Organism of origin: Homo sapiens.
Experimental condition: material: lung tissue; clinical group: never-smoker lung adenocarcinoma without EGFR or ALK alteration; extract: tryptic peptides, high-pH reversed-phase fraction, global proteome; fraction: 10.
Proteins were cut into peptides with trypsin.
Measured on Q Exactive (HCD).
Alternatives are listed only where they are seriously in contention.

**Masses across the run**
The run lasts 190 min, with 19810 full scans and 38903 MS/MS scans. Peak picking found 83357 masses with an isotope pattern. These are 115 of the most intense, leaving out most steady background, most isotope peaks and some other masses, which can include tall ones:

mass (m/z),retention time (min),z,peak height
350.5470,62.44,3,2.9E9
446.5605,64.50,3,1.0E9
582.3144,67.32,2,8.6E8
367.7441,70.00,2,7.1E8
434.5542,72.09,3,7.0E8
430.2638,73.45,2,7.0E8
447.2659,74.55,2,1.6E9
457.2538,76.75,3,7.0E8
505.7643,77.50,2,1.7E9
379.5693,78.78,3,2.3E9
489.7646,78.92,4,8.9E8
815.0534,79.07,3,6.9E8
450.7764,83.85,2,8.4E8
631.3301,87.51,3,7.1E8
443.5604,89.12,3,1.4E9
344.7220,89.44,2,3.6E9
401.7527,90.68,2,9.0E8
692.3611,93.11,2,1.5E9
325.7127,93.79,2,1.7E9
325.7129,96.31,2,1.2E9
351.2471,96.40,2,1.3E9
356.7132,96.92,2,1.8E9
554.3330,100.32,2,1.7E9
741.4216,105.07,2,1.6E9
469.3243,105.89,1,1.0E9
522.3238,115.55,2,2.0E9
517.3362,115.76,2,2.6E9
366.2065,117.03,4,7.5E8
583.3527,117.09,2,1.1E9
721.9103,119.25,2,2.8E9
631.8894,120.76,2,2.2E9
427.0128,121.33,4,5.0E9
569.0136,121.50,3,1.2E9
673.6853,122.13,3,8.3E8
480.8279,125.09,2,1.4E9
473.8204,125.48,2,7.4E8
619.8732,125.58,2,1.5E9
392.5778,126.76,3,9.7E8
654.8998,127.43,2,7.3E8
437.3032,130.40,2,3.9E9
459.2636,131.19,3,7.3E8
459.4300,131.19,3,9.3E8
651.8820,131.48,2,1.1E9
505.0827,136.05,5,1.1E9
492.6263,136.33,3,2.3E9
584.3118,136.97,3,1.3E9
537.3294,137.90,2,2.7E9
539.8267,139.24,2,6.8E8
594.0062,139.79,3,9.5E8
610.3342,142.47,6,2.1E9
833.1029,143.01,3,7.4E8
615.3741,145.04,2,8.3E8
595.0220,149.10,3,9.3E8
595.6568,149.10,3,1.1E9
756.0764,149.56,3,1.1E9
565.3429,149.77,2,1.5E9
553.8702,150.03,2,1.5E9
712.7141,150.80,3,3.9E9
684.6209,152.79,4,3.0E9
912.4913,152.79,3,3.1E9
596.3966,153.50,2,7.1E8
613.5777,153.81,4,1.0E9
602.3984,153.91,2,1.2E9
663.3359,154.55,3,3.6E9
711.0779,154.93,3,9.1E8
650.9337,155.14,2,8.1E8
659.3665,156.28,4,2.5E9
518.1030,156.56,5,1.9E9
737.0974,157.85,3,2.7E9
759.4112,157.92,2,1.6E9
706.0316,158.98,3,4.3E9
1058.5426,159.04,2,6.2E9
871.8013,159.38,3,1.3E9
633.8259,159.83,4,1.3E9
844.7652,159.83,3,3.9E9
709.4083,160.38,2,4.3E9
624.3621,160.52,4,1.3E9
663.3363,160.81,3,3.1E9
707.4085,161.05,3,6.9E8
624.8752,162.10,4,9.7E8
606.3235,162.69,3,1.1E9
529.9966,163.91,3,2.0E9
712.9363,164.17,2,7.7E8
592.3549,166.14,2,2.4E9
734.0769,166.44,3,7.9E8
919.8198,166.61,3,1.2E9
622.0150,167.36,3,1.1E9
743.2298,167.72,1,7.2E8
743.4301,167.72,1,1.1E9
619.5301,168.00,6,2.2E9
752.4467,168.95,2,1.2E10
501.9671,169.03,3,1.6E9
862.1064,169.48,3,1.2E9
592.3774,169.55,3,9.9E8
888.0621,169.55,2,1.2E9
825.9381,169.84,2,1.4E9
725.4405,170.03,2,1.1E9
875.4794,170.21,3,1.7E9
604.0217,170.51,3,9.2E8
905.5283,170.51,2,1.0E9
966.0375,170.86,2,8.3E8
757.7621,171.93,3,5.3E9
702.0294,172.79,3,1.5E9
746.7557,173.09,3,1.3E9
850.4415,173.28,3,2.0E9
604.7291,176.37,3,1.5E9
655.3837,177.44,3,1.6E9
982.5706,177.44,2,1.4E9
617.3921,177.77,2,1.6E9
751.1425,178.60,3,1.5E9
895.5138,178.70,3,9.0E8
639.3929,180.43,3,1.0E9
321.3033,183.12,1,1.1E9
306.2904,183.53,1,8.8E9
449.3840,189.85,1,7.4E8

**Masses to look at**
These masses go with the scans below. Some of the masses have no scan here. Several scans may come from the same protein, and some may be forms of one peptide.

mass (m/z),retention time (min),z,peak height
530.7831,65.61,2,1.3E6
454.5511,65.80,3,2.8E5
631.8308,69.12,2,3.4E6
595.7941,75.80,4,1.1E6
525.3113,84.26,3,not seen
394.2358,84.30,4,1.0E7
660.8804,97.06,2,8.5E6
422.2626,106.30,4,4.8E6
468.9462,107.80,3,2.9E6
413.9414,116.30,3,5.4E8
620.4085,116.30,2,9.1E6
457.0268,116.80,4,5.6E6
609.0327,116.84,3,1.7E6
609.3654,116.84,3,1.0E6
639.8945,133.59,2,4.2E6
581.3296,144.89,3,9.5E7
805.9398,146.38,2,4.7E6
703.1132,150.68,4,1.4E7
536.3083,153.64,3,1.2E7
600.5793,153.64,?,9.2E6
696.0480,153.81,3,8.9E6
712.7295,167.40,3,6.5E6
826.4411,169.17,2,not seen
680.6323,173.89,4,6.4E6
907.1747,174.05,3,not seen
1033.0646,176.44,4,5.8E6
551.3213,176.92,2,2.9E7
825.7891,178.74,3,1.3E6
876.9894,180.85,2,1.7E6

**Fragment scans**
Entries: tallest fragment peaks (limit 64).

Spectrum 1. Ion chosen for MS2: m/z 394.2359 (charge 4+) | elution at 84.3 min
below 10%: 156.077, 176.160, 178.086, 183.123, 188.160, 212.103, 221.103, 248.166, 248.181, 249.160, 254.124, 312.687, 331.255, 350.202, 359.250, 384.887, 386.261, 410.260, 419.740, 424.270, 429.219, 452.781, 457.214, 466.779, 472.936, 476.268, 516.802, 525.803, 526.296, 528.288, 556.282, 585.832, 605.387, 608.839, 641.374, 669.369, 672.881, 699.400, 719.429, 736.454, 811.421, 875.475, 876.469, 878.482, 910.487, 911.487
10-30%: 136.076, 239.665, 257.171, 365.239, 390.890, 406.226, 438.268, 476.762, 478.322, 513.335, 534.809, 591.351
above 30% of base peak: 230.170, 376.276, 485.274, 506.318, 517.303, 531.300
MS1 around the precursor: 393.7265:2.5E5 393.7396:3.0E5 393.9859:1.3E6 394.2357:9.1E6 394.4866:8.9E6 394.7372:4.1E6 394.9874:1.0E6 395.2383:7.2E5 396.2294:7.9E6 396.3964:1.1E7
Interpreted peaks: 376.276: y_1 +K(tmt), 513.335: y_2 +H, 257.171: y_2++, 699.400: y_4 +GE, 350.202: y_4++, 485.274: y_6++ +NR, 534.809: y_7++ +V, 591.351: y_8++ +I, 506.318: b_2 +(tmt)-YI, 605.387: b_3 +V, 719.429: b_4 +N, 438.268: b_5++ +R, 466.779: b_6++ +G, 531.300: b_7++ +E, 359.250: y_1-NH3, 312.687: y_3-H2O++, 419.740: y_5-NH3++, 476.268: y_6-H2O++, 476.762: y_6-NH3++, 525.803: y_7-H2O++, 526.296: y_7-NH3++, 365.239: a_1, 478.322: a_2, 457.214: int(NRGE), 136.076: imm Y, 230.170: cleaved tag
Shortlist:
1. (tmt)-YIVNRGEHK(tmt) (confidence 99%)
Source protein: STE20/SPS1-related proline-alanine-rich protein kinase (STK39, Q9UEW8)

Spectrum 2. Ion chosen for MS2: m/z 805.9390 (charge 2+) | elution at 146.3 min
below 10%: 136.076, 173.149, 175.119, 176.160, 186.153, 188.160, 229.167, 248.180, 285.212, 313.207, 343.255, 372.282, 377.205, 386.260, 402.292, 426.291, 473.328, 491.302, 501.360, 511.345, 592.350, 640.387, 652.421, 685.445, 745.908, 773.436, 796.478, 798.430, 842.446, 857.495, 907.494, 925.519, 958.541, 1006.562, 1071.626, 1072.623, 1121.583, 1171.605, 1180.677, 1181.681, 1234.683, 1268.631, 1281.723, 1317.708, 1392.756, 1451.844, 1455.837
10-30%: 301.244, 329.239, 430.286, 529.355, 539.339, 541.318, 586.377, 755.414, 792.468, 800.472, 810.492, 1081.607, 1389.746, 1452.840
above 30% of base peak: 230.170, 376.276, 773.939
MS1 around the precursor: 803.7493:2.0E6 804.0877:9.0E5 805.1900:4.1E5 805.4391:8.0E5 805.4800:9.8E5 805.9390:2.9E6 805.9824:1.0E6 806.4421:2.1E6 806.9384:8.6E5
Interpreted peaks: 376.276: y_1 +K(tmt), 491.302: y_2 +D, 592.350: y_3 +T, 792.468: y_5 +SL, 907.494: y_6 +D, 1006.562: y_7 +V, 1121.583: y_8 +D, 1234.683: y_9 +I, 377.205: b_1 +(tmt)-M(ox), 426.291: b_2-CH4SO, 541.318: b_3-CH4SO, 640.387: b_4-CH4SO, 755.414: b_5-CH4SO, 842.446: b_6-CH4SO, 1171.605: b_9-CH4SO, 773.939: prec-CH4SO++, 230.170: cleaved tag
Shortlist:
1. (tmt)-M(ox)IDVDSLTDK(tmt) (confidence 99%)
Source protein: Xaa-Pro aminopeptidase 1 (XPNPEP1, Q9NQW7)

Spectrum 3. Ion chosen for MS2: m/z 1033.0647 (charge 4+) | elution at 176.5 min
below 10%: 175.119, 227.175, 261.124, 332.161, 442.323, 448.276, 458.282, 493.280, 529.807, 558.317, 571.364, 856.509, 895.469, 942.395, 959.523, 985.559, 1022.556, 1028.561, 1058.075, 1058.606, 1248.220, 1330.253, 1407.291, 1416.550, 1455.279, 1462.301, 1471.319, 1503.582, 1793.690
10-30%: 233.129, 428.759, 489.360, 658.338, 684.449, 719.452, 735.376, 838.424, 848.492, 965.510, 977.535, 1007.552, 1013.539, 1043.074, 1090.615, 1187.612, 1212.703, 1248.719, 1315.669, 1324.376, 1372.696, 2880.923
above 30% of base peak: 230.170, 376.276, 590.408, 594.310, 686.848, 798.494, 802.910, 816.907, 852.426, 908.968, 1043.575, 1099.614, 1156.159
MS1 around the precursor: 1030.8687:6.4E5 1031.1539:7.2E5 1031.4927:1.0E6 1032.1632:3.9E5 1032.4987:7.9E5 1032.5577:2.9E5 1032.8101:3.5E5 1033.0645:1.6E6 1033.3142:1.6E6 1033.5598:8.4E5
Interpreted peaks: 376.276: y_1 +K(tmt), 489.360: y_2 +I, 590.408: y_3 +T, 719.452: y_4 +E, 848.492: y_5 +E, 977.535: y_6 +E, 1090.615: y_7 +I, 1007.552: y_15++, 1043.074: y_16++ +A, 1099.614: y_17++ +L, 1156.159: y_18++ +I, 1212.703: y_19++ +I, 1248.220: y_20++ +A, 458.282: b_2 +(tmt)-ID, 856.509: b_5 +RIE, 428.759: b_5++, 985.559: b_6 +E, 493.280: b_6++, 1187.612: b_8 +SD, 594.310: b_8++, 1315.669: b_9 +Q, 658.338: b_9++, 1372.696: b_10 +G, 686.848: b_10++, 735.376: b_11++ +P, 816.907: b_12++ +Y, 852.426: b_13++ +A, 908.968: b_14++ +I, 965.510: b_15++ +I, 1455.279: b_24++, 959.523: y_6-H2O, 1462.301: y_24-NH3++, 1013.539: b_16-NH3++, 227.175: int(II), 233.129: int(PY-CO), 261.124: int(PY), 332.161: int(PYA), 230.170: cleaved tag, 1043.575: y_16++ M+1, 1248.719: y_20++ M+1
Shortlist:
1. (tmt)-IDRIEESDQGPYAIILAPTRELAQQIEEETIK(tmt) with an M+2 precursor (confidence 99%)
Source protein: Probable ATP-dependent RNA helicase DDX23 (DDX23, Q9BUQ8)

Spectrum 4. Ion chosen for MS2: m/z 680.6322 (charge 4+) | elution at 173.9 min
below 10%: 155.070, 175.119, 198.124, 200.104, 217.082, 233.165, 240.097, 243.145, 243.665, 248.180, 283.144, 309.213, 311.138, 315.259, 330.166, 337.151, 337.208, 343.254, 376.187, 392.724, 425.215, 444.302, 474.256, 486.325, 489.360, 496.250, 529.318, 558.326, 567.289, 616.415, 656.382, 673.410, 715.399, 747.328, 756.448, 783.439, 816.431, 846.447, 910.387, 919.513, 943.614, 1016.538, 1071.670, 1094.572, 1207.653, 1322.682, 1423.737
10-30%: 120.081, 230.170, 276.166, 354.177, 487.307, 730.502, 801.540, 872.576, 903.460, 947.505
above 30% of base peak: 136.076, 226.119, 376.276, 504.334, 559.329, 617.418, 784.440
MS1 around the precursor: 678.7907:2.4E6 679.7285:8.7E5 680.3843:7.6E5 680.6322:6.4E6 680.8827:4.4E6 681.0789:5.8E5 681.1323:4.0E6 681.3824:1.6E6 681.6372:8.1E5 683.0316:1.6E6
Interpreted peaks: 376.276: y_1 +K(tmt), 504.334: y_2 +Q, 617.418: y_3 +L, 309.213: y_3++, 730.502: y_4 +I, 801.540: y_5 +A, 872.576: y_6 +A, 943.614: y_7 +A, 1071.670: y_8 +Q, 343.254: b_1 +(tmt)-I, 444.302: b_2 +T, 559.329: b_3 +D, 656.382: b_4 +P, 784.440: b_5 +Q, 947.505: b_6 +Y, 1094.572: b_7 +F, 1207.653: b_8 +L, 1322.682: b_9 +D, 1423.737: b_10 +T, 486.325: y_2-H2O, 487.307: y_2-NH3, 315.259: a_1, 756.448: a_5, 919.513: a_6, 198.124: int(PQ-CO), 200.104: int(QA), 217.082: int(TD), 226.119: int(PQ), 283.144: int(YF-CO), 311.138: int(YF), 330.166: int(LDT), 354.177: int(PQQ), 376.187: int(FLD), 425.215: int(PQQA), 496.250: int(PQQAA), 567.289: int(PQQAAA), 120.081: imm F, 136.076: imm Y, 230.170: cleaved tag
Shortlist:
1. (tmt)-ITDPQYFLDTPQQAAAILQK(tmt) (confidence 99%)
Source protein: Putative hydroxypyruvate isomerase (HYI, Q5T013)

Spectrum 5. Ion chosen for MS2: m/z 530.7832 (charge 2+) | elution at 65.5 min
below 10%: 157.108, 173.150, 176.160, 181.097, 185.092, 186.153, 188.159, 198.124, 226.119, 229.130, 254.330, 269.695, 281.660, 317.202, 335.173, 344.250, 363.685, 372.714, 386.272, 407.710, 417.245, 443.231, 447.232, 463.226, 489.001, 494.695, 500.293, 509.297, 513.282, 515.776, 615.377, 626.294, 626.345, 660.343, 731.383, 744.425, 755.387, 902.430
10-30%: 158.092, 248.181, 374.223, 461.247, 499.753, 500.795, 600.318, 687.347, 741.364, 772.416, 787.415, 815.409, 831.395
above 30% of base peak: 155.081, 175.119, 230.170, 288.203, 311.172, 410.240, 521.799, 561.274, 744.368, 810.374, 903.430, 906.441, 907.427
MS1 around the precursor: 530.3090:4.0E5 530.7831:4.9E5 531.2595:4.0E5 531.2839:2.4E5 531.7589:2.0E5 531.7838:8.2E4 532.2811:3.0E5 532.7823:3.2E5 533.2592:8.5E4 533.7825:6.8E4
Interpreted peaks: 175.119: y_1 +R, 461.247: y_5, 317.202: b_1 +(tmt)-S, 374.223: b_2 +G, 600.318: b_4 +PE, 687.347: b_5 +S, 744.368: b_6 +G, 815.409: b_7 +A, 157.108: y_1-H2O, 158.092: y_1-NH3, 229.130: y_2-NH3, 335.173: y_7-H2O++, 787.415: a_7, 230.170: cleaved tag
Shortlist:
1. (tmt)-SGPESGAAR (confidence 99%)
Source protein: Zinc finger protein castor homolog 1 (CASZ1, Q86V15)

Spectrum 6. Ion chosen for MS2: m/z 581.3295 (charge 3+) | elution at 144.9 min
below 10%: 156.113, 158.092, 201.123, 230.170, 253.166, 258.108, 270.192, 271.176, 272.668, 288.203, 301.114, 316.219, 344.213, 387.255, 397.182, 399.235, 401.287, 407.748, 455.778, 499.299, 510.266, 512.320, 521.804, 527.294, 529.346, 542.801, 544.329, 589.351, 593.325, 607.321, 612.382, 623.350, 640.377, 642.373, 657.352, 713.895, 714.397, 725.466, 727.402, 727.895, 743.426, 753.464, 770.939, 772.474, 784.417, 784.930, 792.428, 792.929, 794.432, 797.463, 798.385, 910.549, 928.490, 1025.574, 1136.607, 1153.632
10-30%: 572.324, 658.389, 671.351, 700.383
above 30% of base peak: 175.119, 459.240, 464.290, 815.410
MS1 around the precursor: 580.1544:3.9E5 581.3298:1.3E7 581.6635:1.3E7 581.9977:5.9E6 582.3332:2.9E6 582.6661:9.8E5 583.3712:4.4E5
Interpreted peaks: 175.119: y_1 +R, 288.203: y_2 +L, 401.287: y_3 +I, 529.346: y_4 +Q, 658.389: y_5 +E, 407.748: y_6++ +R, 464.290: y_7++ +L, 521.804: y_8++ +D, 642.373: y_10++ +LQ, 344.213: b_1 +(tmt)-N, 459.240: b_2 +D, 572.324: b_3 +L, 700.383: b_4 +Q, 815.410: b_5 +D, 928.490: b_6 +L, 542.801: b_7++ +R, 607.321: b_8++ +E, 671.351: b_9++ +Q, 727.895: b_10++ +I, 158.092: y_1-NH3, 270.192: y_2-H2O, 271.176: y_2-NH3, 512.320: y_4-NH3, 640.377: y_5-H2O, 797.463: y_6-NH3, 399.235: y_6-NH3++, 910.549: y_7-NH3, 455.778: y_7-NH3++, 1025.574: y_8-NH3, 1153.632: y_9-NH3, 798.385: b_5-NH3, 316.219: a_1, 544.329: a_3, 258.108: int(EQ), 527.294: int(LREQ), 230.170: cleaved tag
Shortlist:
1. (tmt)-NDLQDLREQILR (confidence 99%)
Source protein: Ras-related protein Rap-1b (RAP1B, P61224) (or a close relative)

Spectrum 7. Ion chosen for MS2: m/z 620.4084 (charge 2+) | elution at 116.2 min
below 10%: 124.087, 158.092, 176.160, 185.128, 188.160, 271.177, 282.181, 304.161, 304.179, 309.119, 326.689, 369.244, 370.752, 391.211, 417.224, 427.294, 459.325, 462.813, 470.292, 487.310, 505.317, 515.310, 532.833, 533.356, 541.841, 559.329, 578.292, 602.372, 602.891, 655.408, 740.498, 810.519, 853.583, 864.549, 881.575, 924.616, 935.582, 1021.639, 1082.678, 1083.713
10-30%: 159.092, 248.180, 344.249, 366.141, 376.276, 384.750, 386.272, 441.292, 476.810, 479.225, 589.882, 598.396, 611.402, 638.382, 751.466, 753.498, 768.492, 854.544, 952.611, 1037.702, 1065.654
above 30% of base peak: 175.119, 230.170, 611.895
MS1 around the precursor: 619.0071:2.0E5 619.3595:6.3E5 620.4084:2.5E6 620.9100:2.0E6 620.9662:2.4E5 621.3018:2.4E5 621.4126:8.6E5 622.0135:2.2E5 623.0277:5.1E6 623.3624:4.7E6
Interpreted peaks: 175.119: y_1 +R, 753.498: y_7, 854.544: y_8 +T, 386.272: b_1 +(tmt)-R, 655.408: b_4 +TPA, 768.492: b_5 +L, 384.750: b_5++, 881.575: b_6 +I, 441.292: b_6++, 952.611: b_7 +A, 476.810: b_7++, 533.356: b_8++ +L, 158.092: y_1-NH3, 271.177: y_2-NH3, 470.292: b_2-NH3, 638.382: b_4-NH3, 751.466: b_5-NH3, 864.549: b_6-NH3, 935.582: b_7-NH3, 459.325: a_2, 740.498: a_5, 853.583: a_6, 924.616: a_7, 611.402: prec-H2O++, 611.895: prec-NH3++, 185.128: int(AL), 282.181: int(PAL), 230.170: cleaved tag
Shortlist:
1. (tmt)-RTPALIALR (confidence 99%)
Source protein: Aldo-keto reductase family 1 member C2 (AKR1C2, P52895) (or a close relative)

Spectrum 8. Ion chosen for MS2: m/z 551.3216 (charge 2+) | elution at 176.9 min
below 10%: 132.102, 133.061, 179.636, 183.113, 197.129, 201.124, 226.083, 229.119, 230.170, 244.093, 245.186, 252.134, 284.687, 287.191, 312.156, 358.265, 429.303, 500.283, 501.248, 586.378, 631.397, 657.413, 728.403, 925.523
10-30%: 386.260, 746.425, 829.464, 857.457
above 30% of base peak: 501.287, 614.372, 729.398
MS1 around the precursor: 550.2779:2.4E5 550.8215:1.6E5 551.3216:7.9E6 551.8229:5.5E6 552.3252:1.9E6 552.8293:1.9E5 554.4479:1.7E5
Interpreted peaks: 132.102: y_1 +L, 245.186: y_2 +L, 287.191: b_1 +(tmt)-G, 386.260: b_2 +V, 501.287: b_3 +D, 614.372: b_4 +L, 729.398: b_5 +D, 857.457: b_6 +Q, 358.265: a_2, 586.378: a_4, 829.464: a_6, 201.124: int(DL-CO), 229.119: int(DL), 244.093: int(DQ), 230.170: cleaved tag
Shortlist:
1. (tmt)-GVDLDQLL (confidence 99%)
Source protein: Small ribosomal subunit protein uS19 (RPS15, P62841)

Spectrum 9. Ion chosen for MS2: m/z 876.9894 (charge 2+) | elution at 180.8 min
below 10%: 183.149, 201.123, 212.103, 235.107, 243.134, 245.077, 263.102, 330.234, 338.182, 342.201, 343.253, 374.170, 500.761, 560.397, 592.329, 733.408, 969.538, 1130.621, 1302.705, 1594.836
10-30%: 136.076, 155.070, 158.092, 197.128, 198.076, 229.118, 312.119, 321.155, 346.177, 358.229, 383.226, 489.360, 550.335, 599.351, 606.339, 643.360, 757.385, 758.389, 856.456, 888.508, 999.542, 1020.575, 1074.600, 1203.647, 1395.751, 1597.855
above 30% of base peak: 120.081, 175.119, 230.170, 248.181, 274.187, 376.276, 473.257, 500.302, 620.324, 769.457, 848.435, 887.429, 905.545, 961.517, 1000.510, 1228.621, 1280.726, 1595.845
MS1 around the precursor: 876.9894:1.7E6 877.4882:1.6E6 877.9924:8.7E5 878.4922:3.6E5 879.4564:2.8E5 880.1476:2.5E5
Interpreted peaks: 175.119: y_1 +R, 338.182: y_2 +Y, 550.335: y_4 +VI, 905.545: y_7 +LIE, 1020.575: y_8 +D, 1280.726: y_10 +FI, 1395.751: y_11 +D, 358.229: b_1 +(tmt)-Q, 473.257: b_2 +D, 620.324: b_3 +F, 733.408: b_4 +I, 848.435: b_5 +D, 961.517: b_6 +L, 1074.600: b_7 +I, 1203.647: b_8 +E, 1302.705: b_9 +V, 158.092: y_1-NH3, 321.155: y_2-NH3, 330.234: a_1, 592.329: a_3, 201.123: int(ID-CO), 229.118: int(ID), 235.107: int(DF-CO), 243.134: int(IE), 263.102: int(DF), 342.201: int(IDL), 120.081: imm F, 136.076: imm Y, 230.170: cleaved tag
Shortlist:
1. (tmt)-QDFIDLIEVIYR (confidence 99%)
Source protein: Thioredoxin-like protein 4B (TXNL4B, Q9NX01)

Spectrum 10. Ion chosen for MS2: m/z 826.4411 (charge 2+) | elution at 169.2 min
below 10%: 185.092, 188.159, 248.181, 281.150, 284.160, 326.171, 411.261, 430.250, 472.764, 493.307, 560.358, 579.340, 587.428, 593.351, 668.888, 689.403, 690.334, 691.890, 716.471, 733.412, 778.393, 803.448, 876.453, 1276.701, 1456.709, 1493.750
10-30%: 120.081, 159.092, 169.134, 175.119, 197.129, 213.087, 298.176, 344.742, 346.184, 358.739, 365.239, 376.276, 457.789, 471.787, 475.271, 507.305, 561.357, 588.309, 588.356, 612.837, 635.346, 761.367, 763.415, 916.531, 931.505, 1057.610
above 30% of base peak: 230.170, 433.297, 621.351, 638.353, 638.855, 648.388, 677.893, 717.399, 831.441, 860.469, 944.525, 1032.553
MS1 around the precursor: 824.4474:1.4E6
Interpreted peaks: 175.119: y_1 +R, 430.250: b_2 +(tmt)-AE, 690.334: b_4 +ME, 761.367: b_5 +A, 944.525: y_8-NH3, 472.764: y_8-NH3++, 120.081: imm F, 230.170: cleaved tag
Shortlist:
1. (tmt)-AEMEAVFLENLR with an M+1 precursor (confidence 45%)
Source protein: Putative hydroxypyruvate isomerase (HYI, Q5T013), if the peptide is right

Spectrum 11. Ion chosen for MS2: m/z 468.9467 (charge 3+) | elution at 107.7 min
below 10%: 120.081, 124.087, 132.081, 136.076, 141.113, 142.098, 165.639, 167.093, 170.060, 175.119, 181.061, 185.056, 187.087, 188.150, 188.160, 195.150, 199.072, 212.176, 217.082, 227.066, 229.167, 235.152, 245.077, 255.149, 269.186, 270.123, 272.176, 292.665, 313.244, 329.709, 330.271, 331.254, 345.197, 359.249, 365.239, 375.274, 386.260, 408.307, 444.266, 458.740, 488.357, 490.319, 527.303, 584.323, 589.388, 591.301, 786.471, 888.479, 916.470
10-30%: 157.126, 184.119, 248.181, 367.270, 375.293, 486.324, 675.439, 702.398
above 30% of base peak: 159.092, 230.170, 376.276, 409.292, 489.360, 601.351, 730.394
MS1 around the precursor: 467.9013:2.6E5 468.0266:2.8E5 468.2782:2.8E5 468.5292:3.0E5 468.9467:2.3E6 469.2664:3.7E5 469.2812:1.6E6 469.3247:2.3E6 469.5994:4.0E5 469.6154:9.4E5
Interpreted peaks: 376.276: y_1 +K(tmt), 489.360: y_2 +I, 675.439: y_3 +W, 486.324: b_2 +K(tmt)Q, 601.351: b_3 +D, 730.394: b_4 +E, 916.470: b_5 +W, 458.740: b_5++, 359.249: y_1-NH3, 329.709: y_3-NH3++, 786.471: y_4-H2O, 235.152: b_2-NH3++, 584.323: b_3-NH3, 292.665: b_3-NH3++, 330.271: a_1, 702.398: a_4, 888.479: a_5, 217.082: int(DE-CO), 227.066: int(DE-H2O), 245.077: int(DE), 159.092: imm W, 230.170: cleaved tag
Shortlist:
1. K(tmt)QDEWIK(tmt) (confidence 70%)
2. (tmt)-KQDEWIK(tmt) (confidence 5%)
The peaks do not settle the modification site.
Source protein: Ubiquitin carboxyl-terminal hydrolase 14 (USP14, P54578), if the peptide is right

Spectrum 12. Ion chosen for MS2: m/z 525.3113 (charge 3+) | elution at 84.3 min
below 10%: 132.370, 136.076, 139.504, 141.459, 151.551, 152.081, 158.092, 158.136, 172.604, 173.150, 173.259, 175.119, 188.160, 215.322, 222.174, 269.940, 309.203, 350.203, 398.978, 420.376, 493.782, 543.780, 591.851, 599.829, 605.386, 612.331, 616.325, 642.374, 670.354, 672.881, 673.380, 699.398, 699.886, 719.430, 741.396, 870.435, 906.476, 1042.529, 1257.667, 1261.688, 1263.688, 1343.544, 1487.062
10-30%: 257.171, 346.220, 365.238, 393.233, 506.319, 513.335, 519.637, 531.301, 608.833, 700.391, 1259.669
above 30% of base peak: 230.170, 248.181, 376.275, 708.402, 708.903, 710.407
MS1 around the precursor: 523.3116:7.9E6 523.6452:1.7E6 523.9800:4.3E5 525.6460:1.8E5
The same neutral mass as scan 1, at another charge and at about the same time. The peaks in common include scan 1's b_3, b_4, b_7++, y_1, y_2, y_2++, y_4 and y_4++.
Interpreted peaks: 376.275: y_1 +K(tmt), 513.335: y_2 +H, 257.171: y_2++, 642.374: y_3 +E, 699.398: y_4 +G, 350.203: y_4++, 393.233: b_1 +(tmt)-Y, 506.319: b_2 +I, 605.386: b_3 +V, 719.430: b_4 +N, 531.301: b_7++ +RGE, 599.829: b_8++ +H, 365.238: a_1, 519.637: prec-NH3+++, 136.076: imm Y, 230.170: cleaved tag
Shortlist:
1. (tmt)-YIVNRGEHK(tmt) (confidence 99%)
Source protein: STE20/SPS1-related proline-alanine-rich protein kinase (STK39, Q9UEW8)

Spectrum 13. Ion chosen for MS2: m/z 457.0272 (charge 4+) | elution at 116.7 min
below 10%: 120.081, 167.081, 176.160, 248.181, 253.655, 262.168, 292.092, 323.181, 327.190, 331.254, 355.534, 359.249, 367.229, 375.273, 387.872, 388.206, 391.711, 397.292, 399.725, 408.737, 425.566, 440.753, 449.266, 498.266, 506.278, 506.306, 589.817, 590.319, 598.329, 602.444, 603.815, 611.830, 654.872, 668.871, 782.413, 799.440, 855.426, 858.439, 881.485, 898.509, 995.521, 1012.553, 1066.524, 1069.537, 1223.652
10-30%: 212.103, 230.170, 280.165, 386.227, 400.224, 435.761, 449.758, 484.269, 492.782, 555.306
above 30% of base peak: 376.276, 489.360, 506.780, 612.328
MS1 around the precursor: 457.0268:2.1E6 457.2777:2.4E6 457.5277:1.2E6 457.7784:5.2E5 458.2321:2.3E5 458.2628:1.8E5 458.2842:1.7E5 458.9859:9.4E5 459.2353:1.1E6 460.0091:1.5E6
Interpreted peaks: 376.276: y_1 +K(tmt), 489.360: y_2 +I, 602.444: y_3 +L, 367.229: b_1 +(tmt)-H, 262.168: b_2++ +R, 799.440: b_4 +FE, 400.224: b_4++, 898.509: b_5 +V, 449.758: b_5++, 1012.553: b_6 +N, 506.780: b_6++, 555.306: b_7++ +P, 1223.652: b_8 +N, 612.328: b_8++, 668.871: b_9++ +L, 359.249: y_1-NH3, 506.306: b_2-NH3, 253.655: b_2-NH3++, 327.190: b_3-NH3++, 782.413: b_4-NH3, 391.711: b_4-NH3++, 881.485: b_5-NH3, 440.753: b_5-H2O++, 995.521: b_6-NH3, 498.266: b_6-NH3++, 603.815: b_8-NH3++, 212.103: int(NP), 120.081: imm F, 230.170: cleaved tag
Shortlist:
1. (tmt)-HRFEVNPNLIK(tmt) (confidence 99%)
Source protein: CTP synthase 2 (CTPS2, Q9NRF8)

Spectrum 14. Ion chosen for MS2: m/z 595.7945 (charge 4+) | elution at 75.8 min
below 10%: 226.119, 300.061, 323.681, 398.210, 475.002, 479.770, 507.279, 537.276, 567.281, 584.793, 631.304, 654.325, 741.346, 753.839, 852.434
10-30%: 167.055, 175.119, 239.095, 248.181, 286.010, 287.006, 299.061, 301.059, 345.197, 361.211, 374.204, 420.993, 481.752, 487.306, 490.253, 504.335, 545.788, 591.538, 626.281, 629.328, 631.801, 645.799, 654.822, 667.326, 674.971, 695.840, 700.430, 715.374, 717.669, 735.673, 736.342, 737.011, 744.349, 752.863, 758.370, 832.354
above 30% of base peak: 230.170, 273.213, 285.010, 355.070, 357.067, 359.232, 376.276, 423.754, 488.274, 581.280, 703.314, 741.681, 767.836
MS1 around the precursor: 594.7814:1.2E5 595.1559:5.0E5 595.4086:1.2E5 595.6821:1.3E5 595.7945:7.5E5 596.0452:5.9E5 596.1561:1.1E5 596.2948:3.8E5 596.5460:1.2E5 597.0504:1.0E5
Interpreted peaks: 376.276: y_1 +K(tmt), 504.335: y_2 +Q, 359.232: y_4++ +GR, 423.754: y_5++ +E, 488.274: y_6++ +E, 545.788: y_7++ +D, 667.326: y_9++ +NE, 695.840: y_10++ +G, 752.863: y_11++ +N, 361.211: b_1 +(tmt)-M, 490.253: b_2 +E, 323.681: b_3++ +R, 581.280: b_8++, 645.799: b_9++ +E, 703.314: b_10++ +D, 767.836: b_11++ +E, 832.354: b_12++ +E, 626.281: b_14+++ +GR, 487.306: y_2-NH3, 700.430: y_4-NH3, 537.276: y_7-NH3++, 744.349: y_11-NH3++, 629.328: b_3-NH3, 758.370: b_4-NH3, 591.538: prec-NH3++++, 230.170: cleaved tag
Shortlist:
1. (tmt)-MERETNGNEDEEGRQK(tmt) (confidence 99%)
Source protein: Probable ATP-dependent RNA helicase DDX23 (DDX23, Q9BUQ8)

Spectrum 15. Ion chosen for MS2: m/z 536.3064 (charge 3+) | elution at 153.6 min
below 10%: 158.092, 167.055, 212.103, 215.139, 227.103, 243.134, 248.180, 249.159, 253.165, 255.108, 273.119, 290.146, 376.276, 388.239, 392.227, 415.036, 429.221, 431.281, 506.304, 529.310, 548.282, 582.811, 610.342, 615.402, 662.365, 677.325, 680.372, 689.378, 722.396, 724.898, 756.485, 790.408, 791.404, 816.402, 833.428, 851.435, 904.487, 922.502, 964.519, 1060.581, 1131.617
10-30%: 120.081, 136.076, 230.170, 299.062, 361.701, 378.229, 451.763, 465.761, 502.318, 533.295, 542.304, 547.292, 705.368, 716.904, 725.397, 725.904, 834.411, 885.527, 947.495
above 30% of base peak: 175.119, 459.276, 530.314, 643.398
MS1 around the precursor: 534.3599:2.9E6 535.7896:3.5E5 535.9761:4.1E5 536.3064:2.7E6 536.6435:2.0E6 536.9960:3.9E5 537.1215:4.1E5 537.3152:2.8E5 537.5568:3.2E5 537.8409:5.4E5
Interpreted peaks: 175.119: y_1 +R, 290.146: y_2 +D, 722.396: y_5 +YLR, 361.701: y_5++, 851.435: y_6 +E, 964.519: y_7 +L, 610.342: y_10++ +AAI, 388.239: b_2 +(tmt)-GT, 459.276: b_3 +A, 530.314: b_4 +A, 643.398: b_5 +I, 756.485: b_6 +L, 885.527: b_7 +E, 716.904: b_11++, 158.092: y_1-NH3, 273.119: y_2-NH3, 429.221: y_3-NH3, 542.304: y_4-NH3, 705.368: y_5-NH3, 833.428: y_6-H2O, 834.411: y_6-NH3, 947.495: y_7-NH3, 1060.581: y_8-NH3, 1131.617: y_9-NH3, 431.281: a_3, 502.318: a_4, 615.402: a_5, 215.139: int(LE-CO), 243.134: int(LE), 548.282: int(YLRD), 136.076: imm Y, 230.170: cleaved tag
Shortlist:
1. (tmt)-GTAAILEYLRDR (confidence 99%)
Source protein: Leucine-rich repeat-containing protein 40 (LRRC40, Q9H9A6)

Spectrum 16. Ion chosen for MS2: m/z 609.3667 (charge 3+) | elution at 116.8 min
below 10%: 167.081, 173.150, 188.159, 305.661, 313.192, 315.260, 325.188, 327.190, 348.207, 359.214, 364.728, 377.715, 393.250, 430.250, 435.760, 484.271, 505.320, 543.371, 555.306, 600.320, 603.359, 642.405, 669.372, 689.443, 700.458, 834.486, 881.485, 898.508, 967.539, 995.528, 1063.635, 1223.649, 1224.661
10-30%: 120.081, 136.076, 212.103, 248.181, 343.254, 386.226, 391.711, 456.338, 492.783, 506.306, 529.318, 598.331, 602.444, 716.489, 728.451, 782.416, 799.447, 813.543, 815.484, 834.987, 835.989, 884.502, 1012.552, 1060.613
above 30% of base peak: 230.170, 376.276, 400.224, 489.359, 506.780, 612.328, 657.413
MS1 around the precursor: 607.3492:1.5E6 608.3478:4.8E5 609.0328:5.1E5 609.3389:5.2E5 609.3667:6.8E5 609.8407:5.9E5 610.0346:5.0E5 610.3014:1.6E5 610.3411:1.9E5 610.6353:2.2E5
Interpreted peaks: 376.276: y_1 +K(tmt), 489.359: y_2 +I, 602.444: y_3 +L, 716.489: y_4 +N, 813.543: y_5 +P, 799.447: b_4, 400.224: b_4++, 898.508: b_5 +V, 1012.552: b_6 +N, 506.780: b_6++, 555.306: b_7++ +P, 1223.649: b_8 +N, 612.328: b_8++, 505.320: b_2-H2O, 506.306: b_2-NH3, 327.190: b_3-NH3++, 782.416: b_4-NH3, 391.711: b_4-NH3++, 881.485: b_5-NH3, 995.528: b_6-NH3, 642.405: a_3, 603.359: prec-NH3+++, 212.103: int(NP), 325.188: int(PNL), 120.081: imm F, 230.170: cleaved tag, 1224.661: b_8 M+1
Shortlist:
1. (tmt)-HRFEVNPNLIK(tmt) with an M+1 precursor (confidence 99%)
Source protein: CTP synthase 2 (CTPS2, Q9NRF8)

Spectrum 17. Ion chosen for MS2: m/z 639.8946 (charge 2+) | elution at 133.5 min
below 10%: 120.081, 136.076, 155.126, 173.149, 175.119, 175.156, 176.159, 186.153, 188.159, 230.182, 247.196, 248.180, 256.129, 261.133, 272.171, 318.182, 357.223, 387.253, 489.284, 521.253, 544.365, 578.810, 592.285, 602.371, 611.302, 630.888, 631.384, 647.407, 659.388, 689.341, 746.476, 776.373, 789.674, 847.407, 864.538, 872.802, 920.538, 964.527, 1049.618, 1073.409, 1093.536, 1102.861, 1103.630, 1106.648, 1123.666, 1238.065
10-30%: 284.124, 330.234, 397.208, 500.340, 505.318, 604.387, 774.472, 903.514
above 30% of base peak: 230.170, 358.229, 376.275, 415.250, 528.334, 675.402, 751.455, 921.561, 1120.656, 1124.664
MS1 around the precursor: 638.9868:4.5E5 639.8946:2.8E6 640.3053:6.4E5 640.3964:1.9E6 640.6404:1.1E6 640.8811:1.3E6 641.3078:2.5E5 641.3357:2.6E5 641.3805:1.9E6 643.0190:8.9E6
Interpreted peaks: 376.275: y_1 +K(tmt), 505.318: y_2 +E, 604.387: y_3 +V, 751.455: y_4 +F, 864.538: y_5 +I, 921.561: y_6 +G, 358.229: b_1 +(tmt)-Q, 415.250: b_2 +G, 528.334: b_3 +I, 675.402: b_4 +F, 774.472: b_5 +V, 903.514: b_6 +E, 330.234: a_1, 387.253: a_2, 500.340: a_3, 647.407: a_4, 746.476: a_5, 630.888: prec-H2O++, 631.384: prec-NH3++, 318.182: int(GIF), 120.081: imm F, 230.170: cleaved tag
Shortlist:
1. (tmt)-QGIFVEK(tmt) (confidence 99%)
Source protein: Ras-related protein Rap-1b (RAP1B, P61224) (or a close relative)

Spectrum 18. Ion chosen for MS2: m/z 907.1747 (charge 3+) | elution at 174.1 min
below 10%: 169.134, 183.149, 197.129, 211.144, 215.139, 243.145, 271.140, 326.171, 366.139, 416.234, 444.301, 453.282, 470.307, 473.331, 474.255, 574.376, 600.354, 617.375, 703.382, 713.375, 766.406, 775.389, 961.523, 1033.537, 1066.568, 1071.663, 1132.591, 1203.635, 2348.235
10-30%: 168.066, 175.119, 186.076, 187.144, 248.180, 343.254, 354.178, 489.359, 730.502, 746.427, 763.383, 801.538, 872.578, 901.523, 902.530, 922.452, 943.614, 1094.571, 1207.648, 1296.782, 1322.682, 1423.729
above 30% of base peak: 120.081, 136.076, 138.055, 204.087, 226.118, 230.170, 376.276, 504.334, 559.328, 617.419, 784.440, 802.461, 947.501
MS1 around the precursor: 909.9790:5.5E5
The same neutral mass as scan 4, in a different charge state and at about the same time. The peaks in common include scan 4's y_1, y_2, y_3, y_4, y_5, y_6, y_7 and y_8.
Interpreted peaks: 376.276: y_1 +K(tmt), 504.334: y_2 +Q, 617.419: y_3 +L, 730.502: y_4 +I, 801.538: y_5 +A, 872.578: y_6 +A, 943.614: y_7 +A, 1071.663: y_8 +Q, 1296.782: y_10 +PQ, 343.254: b_1 +(tmt)-I, 444.301: b_2 +T, 559.328: b_3 +D, 784.440: b_5 +PQ, 947.501: b_6 +Y, 1094.571: b_7 +F, 1207.648: b_8 +L, 1322.682: b_9 +D, 1423.729: b_10 +T, 226.118: int(PQ), 271.140: int(QAA), 354.178: int(PQQ), 120.081: imm F, 136.076: imm Y, 230.170: cleaved tag
Shortlist:
1. (tmt)-ITDPQYFLDTPQQAAAILQK(tmt) (confidence 99%)
Source protein: Putative hydroxypyruvate isomerase (HYI, Q5T013)

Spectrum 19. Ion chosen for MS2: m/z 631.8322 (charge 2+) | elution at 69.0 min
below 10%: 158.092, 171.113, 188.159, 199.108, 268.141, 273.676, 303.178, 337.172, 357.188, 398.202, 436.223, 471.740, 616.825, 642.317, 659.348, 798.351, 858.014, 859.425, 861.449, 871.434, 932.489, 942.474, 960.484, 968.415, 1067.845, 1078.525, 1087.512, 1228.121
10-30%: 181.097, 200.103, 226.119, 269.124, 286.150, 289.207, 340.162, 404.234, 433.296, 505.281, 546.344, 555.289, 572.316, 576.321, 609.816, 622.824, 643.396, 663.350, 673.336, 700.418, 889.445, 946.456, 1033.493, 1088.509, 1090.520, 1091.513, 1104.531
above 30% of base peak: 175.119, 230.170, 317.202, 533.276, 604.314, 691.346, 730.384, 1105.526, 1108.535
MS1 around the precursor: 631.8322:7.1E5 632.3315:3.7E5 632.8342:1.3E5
Interpreted peaks: 175.119: y_1 +R, 303.178: y_2 +Q, 572.316: y_5 +PTA, 659.348: y_6 +S, 730.384: y_7 +A, 859.425: y_8 +E, 946.456: y_9 +S, 317.202: b_1 +(tmt)-S, 404.234: b_2 +S, 533.276: b_3 +E, 604.314: b_4 +A, 691.346: b_5 +S, 889.445: b_7 +PT, 960.484: b_8 +A, 158.092: y_1-NH3, 286.150: y_2-NH3, 357.188: y_3-NH3, 555.289: y_5-NH3, 642.317: y_6-NH3, 673.336: b_5-H2O, 871.434: b_7-H2O, 942.474: b_8-H2O, 289.207: a_1, 505.281: a_3, 576.321: a_4, 663.350: a_5, 861.449: a_7, 932.489: a_8, 622.824: prec-H2O++, 171.113: int(PT-CO), 181.097: int(PT-H2O), 199.108: int(PT), 200.103: int(AQ), 398.202: int(PTAQ), 230.170: cleaved tag
Shortlist:
1. (tmt)-SSEASPTAQR (confidence 99%)
Source protein: BRCA1-associated protein (BRAP, Q7Z569)

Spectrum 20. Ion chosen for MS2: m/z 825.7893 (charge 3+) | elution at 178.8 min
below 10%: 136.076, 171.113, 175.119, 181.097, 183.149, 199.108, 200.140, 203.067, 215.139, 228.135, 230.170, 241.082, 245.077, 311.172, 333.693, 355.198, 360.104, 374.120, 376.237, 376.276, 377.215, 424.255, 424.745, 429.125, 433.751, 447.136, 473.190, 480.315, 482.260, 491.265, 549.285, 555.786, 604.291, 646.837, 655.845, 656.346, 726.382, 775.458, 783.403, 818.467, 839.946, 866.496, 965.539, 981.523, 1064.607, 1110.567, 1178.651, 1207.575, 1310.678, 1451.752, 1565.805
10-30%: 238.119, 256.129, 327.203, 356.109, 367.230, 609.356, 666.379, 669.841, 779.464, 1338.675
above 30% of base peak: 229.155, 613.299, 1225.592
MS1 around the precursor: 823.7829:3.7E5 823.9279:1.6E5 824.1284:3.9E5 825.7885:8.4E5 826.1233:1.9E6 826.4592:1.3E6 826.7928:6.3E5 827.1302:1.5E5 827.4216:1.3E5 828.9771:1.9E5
Interpreted peaks: 229.155: y_2 +PI, 367.230: b_1 +(tmt)-H, 480.315: b_2 +L, 609.356: b_3 +E, 666.379: b_4 +G, 333.693: b_4++, 779.464: b_5 +I, 866.496: b_6 +S, 433.751: b_6++, 981.523: b_7 +D, 491.265: b_7++, 1110.567: b_8 +E, 555.786: b_8++, 1225.592: b_9 +D, 613.299: b_9++, 1338.675: b_10 +I, 669.841: b_10++, 1451.752: b_11 +I, 726.382: b_11++, 1565.805: b_12 +N, 783.403: b_12++, 839.946: b_13++ +I, 424.745: b_6-H2O++, 482.260: b_7-H2O++, 1207.575: b_9-H2O, 604.291: b_9-H2O++, 1310.678: a_10, 171.113: int(GI), 181.097: int(PT-H2O), 199.108: int(PT), 200.140: int(IN-CO), 203.067: int(SD), 215.139: int(IT), 228.135: int(IN), 238.119: int(PTG-H2O), 245.077: int(DE), 256.129: int(PTG), 355.198: int(PTGV), 360.104: int(DED), 447.136: int(SDED), 473.190: int(DEDI), 230.170: cleaved tag
Shortlist:
1. (tmt)-HLEGISDEDIINITLPTGVPI (confidence 99%)
Source protein: Bisphosphoglycerate mutase (BPGM, P07738)

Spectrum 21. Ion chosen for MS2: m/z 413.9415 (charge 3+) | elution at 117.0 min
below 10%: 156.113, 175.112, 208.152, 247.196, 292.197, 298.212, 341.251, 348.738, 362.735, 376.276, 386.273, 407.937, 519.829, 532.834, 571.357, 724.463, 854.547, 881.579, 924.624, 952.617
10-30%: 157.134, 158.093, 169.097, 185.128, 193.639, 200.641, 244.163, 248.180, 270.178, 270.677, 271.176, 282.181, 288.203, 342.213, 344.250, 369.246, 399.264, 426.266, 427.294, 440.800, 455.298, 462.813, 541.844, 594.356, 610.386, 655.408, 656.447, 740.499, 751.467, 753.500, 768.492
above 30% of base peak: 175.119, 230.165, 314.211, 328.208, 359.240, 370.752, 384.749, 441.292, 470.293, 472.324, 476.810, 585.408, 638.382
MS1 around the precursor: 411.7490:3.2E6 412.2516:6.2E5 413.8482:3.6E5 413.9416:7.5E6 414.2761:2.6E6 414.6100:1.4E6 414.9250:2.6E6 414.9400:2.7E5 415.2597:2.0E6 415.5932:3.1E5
The same neutral mass as scan 7, at another charge. Recurring here: scan 7's b_5++, b_6, b_6++, b_7, b_7++, y_1, y_7 and y_8.
Interpreted peaks: 175.119: y_1 +R, 288.203: y_2 +L, 359.240: y_3 +A, 472.324: y_4 +I, 585.408: y_5 +L, 656.447: y_6 +A, 753.500: y_7 +P, 854.547: y_8 +T, 386.273: b_1 +(tmt)-R, 193.639: b_1++, 244.163: b_2++ +T, 655.408: b_4 +PA, 328.208: b_4++, 768.492: b_5 +L, 384.749: b_5++, 881.579: b_6 +I, 441.292: b_6++, 952.617: b_7 +A, 476.810: b_7++, 158.093: y_1-NH3, 271.176: y_2-NH3, 342.213: y_3-NH3, 455.298: y_4-NH3, 470.293: b_2-NH3, 638.382: b_4-NH3, 751.467: b_5-NH3, 740.499: a_5, 924.624: a_7, 407.937: prec-H2O+++, 157.134: int(AL-CO), 169.097: int(PA), 185.128: int(AL), 282.181: int(PAL), 298.212: int(ALI)
Shortlist:
1. (tmt)-RTPALIALR (confidence 99%)
Source protein: Aldo-keto reductase family 1 member C2 (AKR1C2, P52895) (or a close relative)

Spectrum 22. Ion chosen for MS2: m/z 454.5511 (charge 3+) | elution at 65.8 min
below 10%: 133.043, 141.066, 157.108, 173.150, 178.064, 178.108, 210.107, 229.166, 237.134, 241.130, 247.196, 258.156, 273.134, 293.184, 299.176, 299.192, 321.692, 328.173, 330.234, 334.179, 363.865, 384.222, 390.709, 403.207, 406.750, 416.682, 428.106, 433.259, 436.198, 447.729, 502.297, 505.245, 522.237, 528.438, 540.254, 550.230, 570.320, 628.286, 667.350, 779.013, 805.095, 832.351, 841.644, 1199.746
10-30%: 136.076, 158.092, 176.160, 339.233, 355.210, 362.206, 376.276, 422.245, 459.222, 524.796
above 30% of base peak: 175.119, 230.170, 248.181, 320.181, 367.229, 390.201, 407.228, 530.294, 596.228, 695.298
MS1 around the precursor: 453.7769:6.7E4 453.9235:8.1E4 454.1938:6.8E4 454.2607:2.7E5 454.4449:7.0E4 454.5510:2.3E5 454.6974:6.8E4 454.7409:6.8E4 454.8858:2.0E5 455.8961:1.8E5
Interpreted peaks: 175.119: y_1 +R, 436.198: y_3 +C(cam)T, 596.228: y_4 +C(cam), 695.298: y_5 +V, 832.351: y_6 +H, 416.682: y_6++, 367.229: b_1 +(tmt)-H, 530.294: b_2 +Y, 667.350: b_3 +H, 334.179: b_3++, 157.108: y_1-H2O, 158.092: y_1-NH3, 258.156: y_2-H2O, 339.233: a_1, 502.297: a_2, 133.043: imm C(cam), 136.076: imm Y, 230.170: cleaved tag
Shortlist:
1. (tmt)-HYHVC(cam)C(cam)TR (confidence 99%)
Source protein: Bifunctional UDP-N-acetylglucosamine 2-epimerase/N-acetylmannosamine kinase (GNE, Q9Y223)

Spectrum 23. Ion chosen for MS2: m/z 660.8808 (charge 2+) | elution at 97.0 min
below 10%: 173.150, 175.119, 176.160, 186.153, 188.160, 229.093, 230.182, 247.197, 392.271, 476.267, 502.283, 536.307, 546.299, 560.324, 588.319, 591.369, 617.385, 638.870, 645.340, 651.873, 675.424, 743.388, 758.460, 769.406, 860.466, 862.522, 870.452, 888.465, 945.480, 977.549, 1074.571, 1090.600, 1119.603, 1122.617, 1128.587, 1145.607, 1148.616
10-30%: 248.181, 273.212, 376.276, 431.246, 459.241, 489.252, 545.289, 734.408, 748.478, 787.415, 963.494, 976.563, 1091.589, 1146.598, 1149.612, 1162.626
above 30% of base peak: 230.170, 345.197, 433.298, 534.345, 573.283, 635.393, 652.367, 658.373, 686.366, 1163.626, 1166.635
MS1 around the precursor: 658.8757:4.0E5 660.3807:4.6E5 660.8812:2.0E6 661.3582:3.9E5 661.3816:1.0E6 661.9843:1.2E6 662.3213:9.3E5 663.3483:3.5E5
Interpreted peaks: 376.276: y_1 +K(tmt), 433.298: y_2 +G, 534.345: y_3 +T, 635.393: y_4 +T, 748.478: y_5 +L, 862.522: y_6 +N, 976.563: y_7 +N, 345.197: b_1 +(tmt)-D, 459.241: b_2 +N, 573.283: b_3 +N, 686.366: b_4 +L, 787.415: b_5 +T, 888.465: b_6 +T, 945.480: b_7 +G, 617.385: y_4-H2O, 769.406: b_5-H2O, 870.452: b_6-H2O, 431.246: a_2, 545.289: a_3, 658.373: a_4, 860.466: a_6, 651.873: prec-H2O++, 652.367: prec-NH3++, 229.093: int(NN), 230.170: cleaved tag
Shortlist:
1. (tmt)-DNNLTTGK(tmt) (confidence 50%)
2. (tmt)-DNNITTGK(tmt) (confidence 50%)
I/L variants: identical fragment masses.
Source protein: CTP synthase 2 (CTPS2, Q9NRF8) (or a close relative)

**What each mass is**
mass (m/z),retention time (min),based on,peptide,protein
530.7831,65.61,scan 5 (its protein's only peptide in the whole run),(tmt)-SGPESGAAR,CASZ1 (rests on one peptide)
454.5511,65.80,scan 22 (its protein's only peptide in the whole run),(tmt)-HYHVC(cam)C(cam)TR,GNE (rests on one peptide)
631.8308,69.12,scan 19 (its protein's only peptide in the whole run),(tmt)-SSEASPTAQR,BRAP (rests on one peptide)
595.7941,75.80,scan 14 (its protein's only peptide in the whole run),(tmt)-MERETNGNEDEEGRQK(tmt),DDX23 (rests on one peptide)
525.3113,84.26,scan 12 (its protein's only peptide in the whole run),(tmt)-YIVNRGEHK(tmt),STK39 (rests on one peptide)
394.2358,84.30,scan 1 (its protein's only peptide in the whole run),(tmt)-YIVNRGEHK(tmt),STK39 (rests on one peptide)
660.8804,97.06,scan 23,(tmt)-DNNLTTGK(tmt) (I or L uncertain),CTPS2 (or a close relative)
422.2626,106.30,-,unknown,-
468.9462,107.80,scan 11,K(tmt)QDEWIK(tmt) (uncertain),"USP14, if the peptide is right"
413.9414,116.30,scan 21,(tmt)-RTPALIALR,AKR1C2 (or a close relative)
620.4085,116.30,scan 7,(tmt)-RTPALIALR,AKR1C2 (or a close relative)
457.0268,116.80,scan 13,(tmt)-HRFEVNPNLIK(tmt),CTPS2
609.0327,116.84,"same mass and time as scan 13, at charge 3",(tmt)-HRFEVNPNLIK(tmt),CTPS2
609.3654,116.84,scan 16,(tmt)-HRFEVNPNLIK(tmt) with an M+1 precursor,CTPS2
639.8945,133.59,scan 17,(tmt)-QGIFVEK(tmt),RAP1B (or a close relative)
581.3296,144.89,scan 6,(tmt)-NDLQDLREQILR,RAP1B (or a close relative)
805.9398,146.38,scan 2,(tmt)-M(ox)IDVDSLTDK(tmt),XPNPEP1
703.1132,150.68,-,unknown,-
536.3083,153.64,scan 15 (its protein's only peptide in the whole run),(tmt)-GTAAILEYLRDR,LRRC40 (rests on one peptide)
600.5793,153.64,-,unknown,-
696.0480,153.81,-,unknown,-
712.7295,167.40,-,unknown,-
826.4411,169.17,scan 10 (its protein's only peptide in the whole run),(tmt)-AEMEAVFLENLR with an M+1 precursor (only a guess),"HYI, if the peptide is right (rests on one peptide)"
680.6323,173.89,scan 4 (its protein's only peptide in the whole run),(tmt)-ITDPQYFLDTPQQAAAILQK(tmt),HYI (rests on one peptide)
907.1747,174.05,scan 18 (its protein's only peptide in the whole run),(tmt)-ITDPQYFLDTPQQAAAILQK(tmt),HYI (rests on one peptide)
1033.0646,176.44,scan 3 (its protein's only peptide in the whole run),(tmt)-IDRIEESDQGPYAIILAPTRELAQQIEEETIK(tmt) with an M+2 precursor,DDX23 (rests on one peptide)
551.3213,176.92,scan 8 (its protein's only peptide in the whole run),(tmt)-GVDLDQLL,RPS15 (rests on one peptide)
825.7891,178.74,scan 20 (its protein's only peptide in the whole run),(tmt)-HLEGISDEDIINITLPTGVPI,BPGM (rests on one peptide)
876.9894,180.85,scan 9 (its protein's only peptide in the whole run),(tmt)-QDFIDLIEVIYR,TXNL4B (rests on one peptide)

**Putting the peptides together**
- Scans 3 and 14: 2 peptides of Probable ATP-dependent RNA helicase DDX23 (DDX23, Q9BUQ8). These scans cover residues 221-236 and 459-490 of its 820 residues.
- Scans 6 and 17: 2 peptides of Ras-related protein Rap-1b (RAP1B, P61224). These scans cover residues 25-31 and 91-102 of its 184 residues. Each could also come from a close relative.
- Scans 13, 16 and 23: 2 peptides of CTP synthase 2 (CTPS2, Q9NRF8). These scans cover residues 85-92 and 480-490 of its 586 residues. 1 of the peptides could also come from a close relative.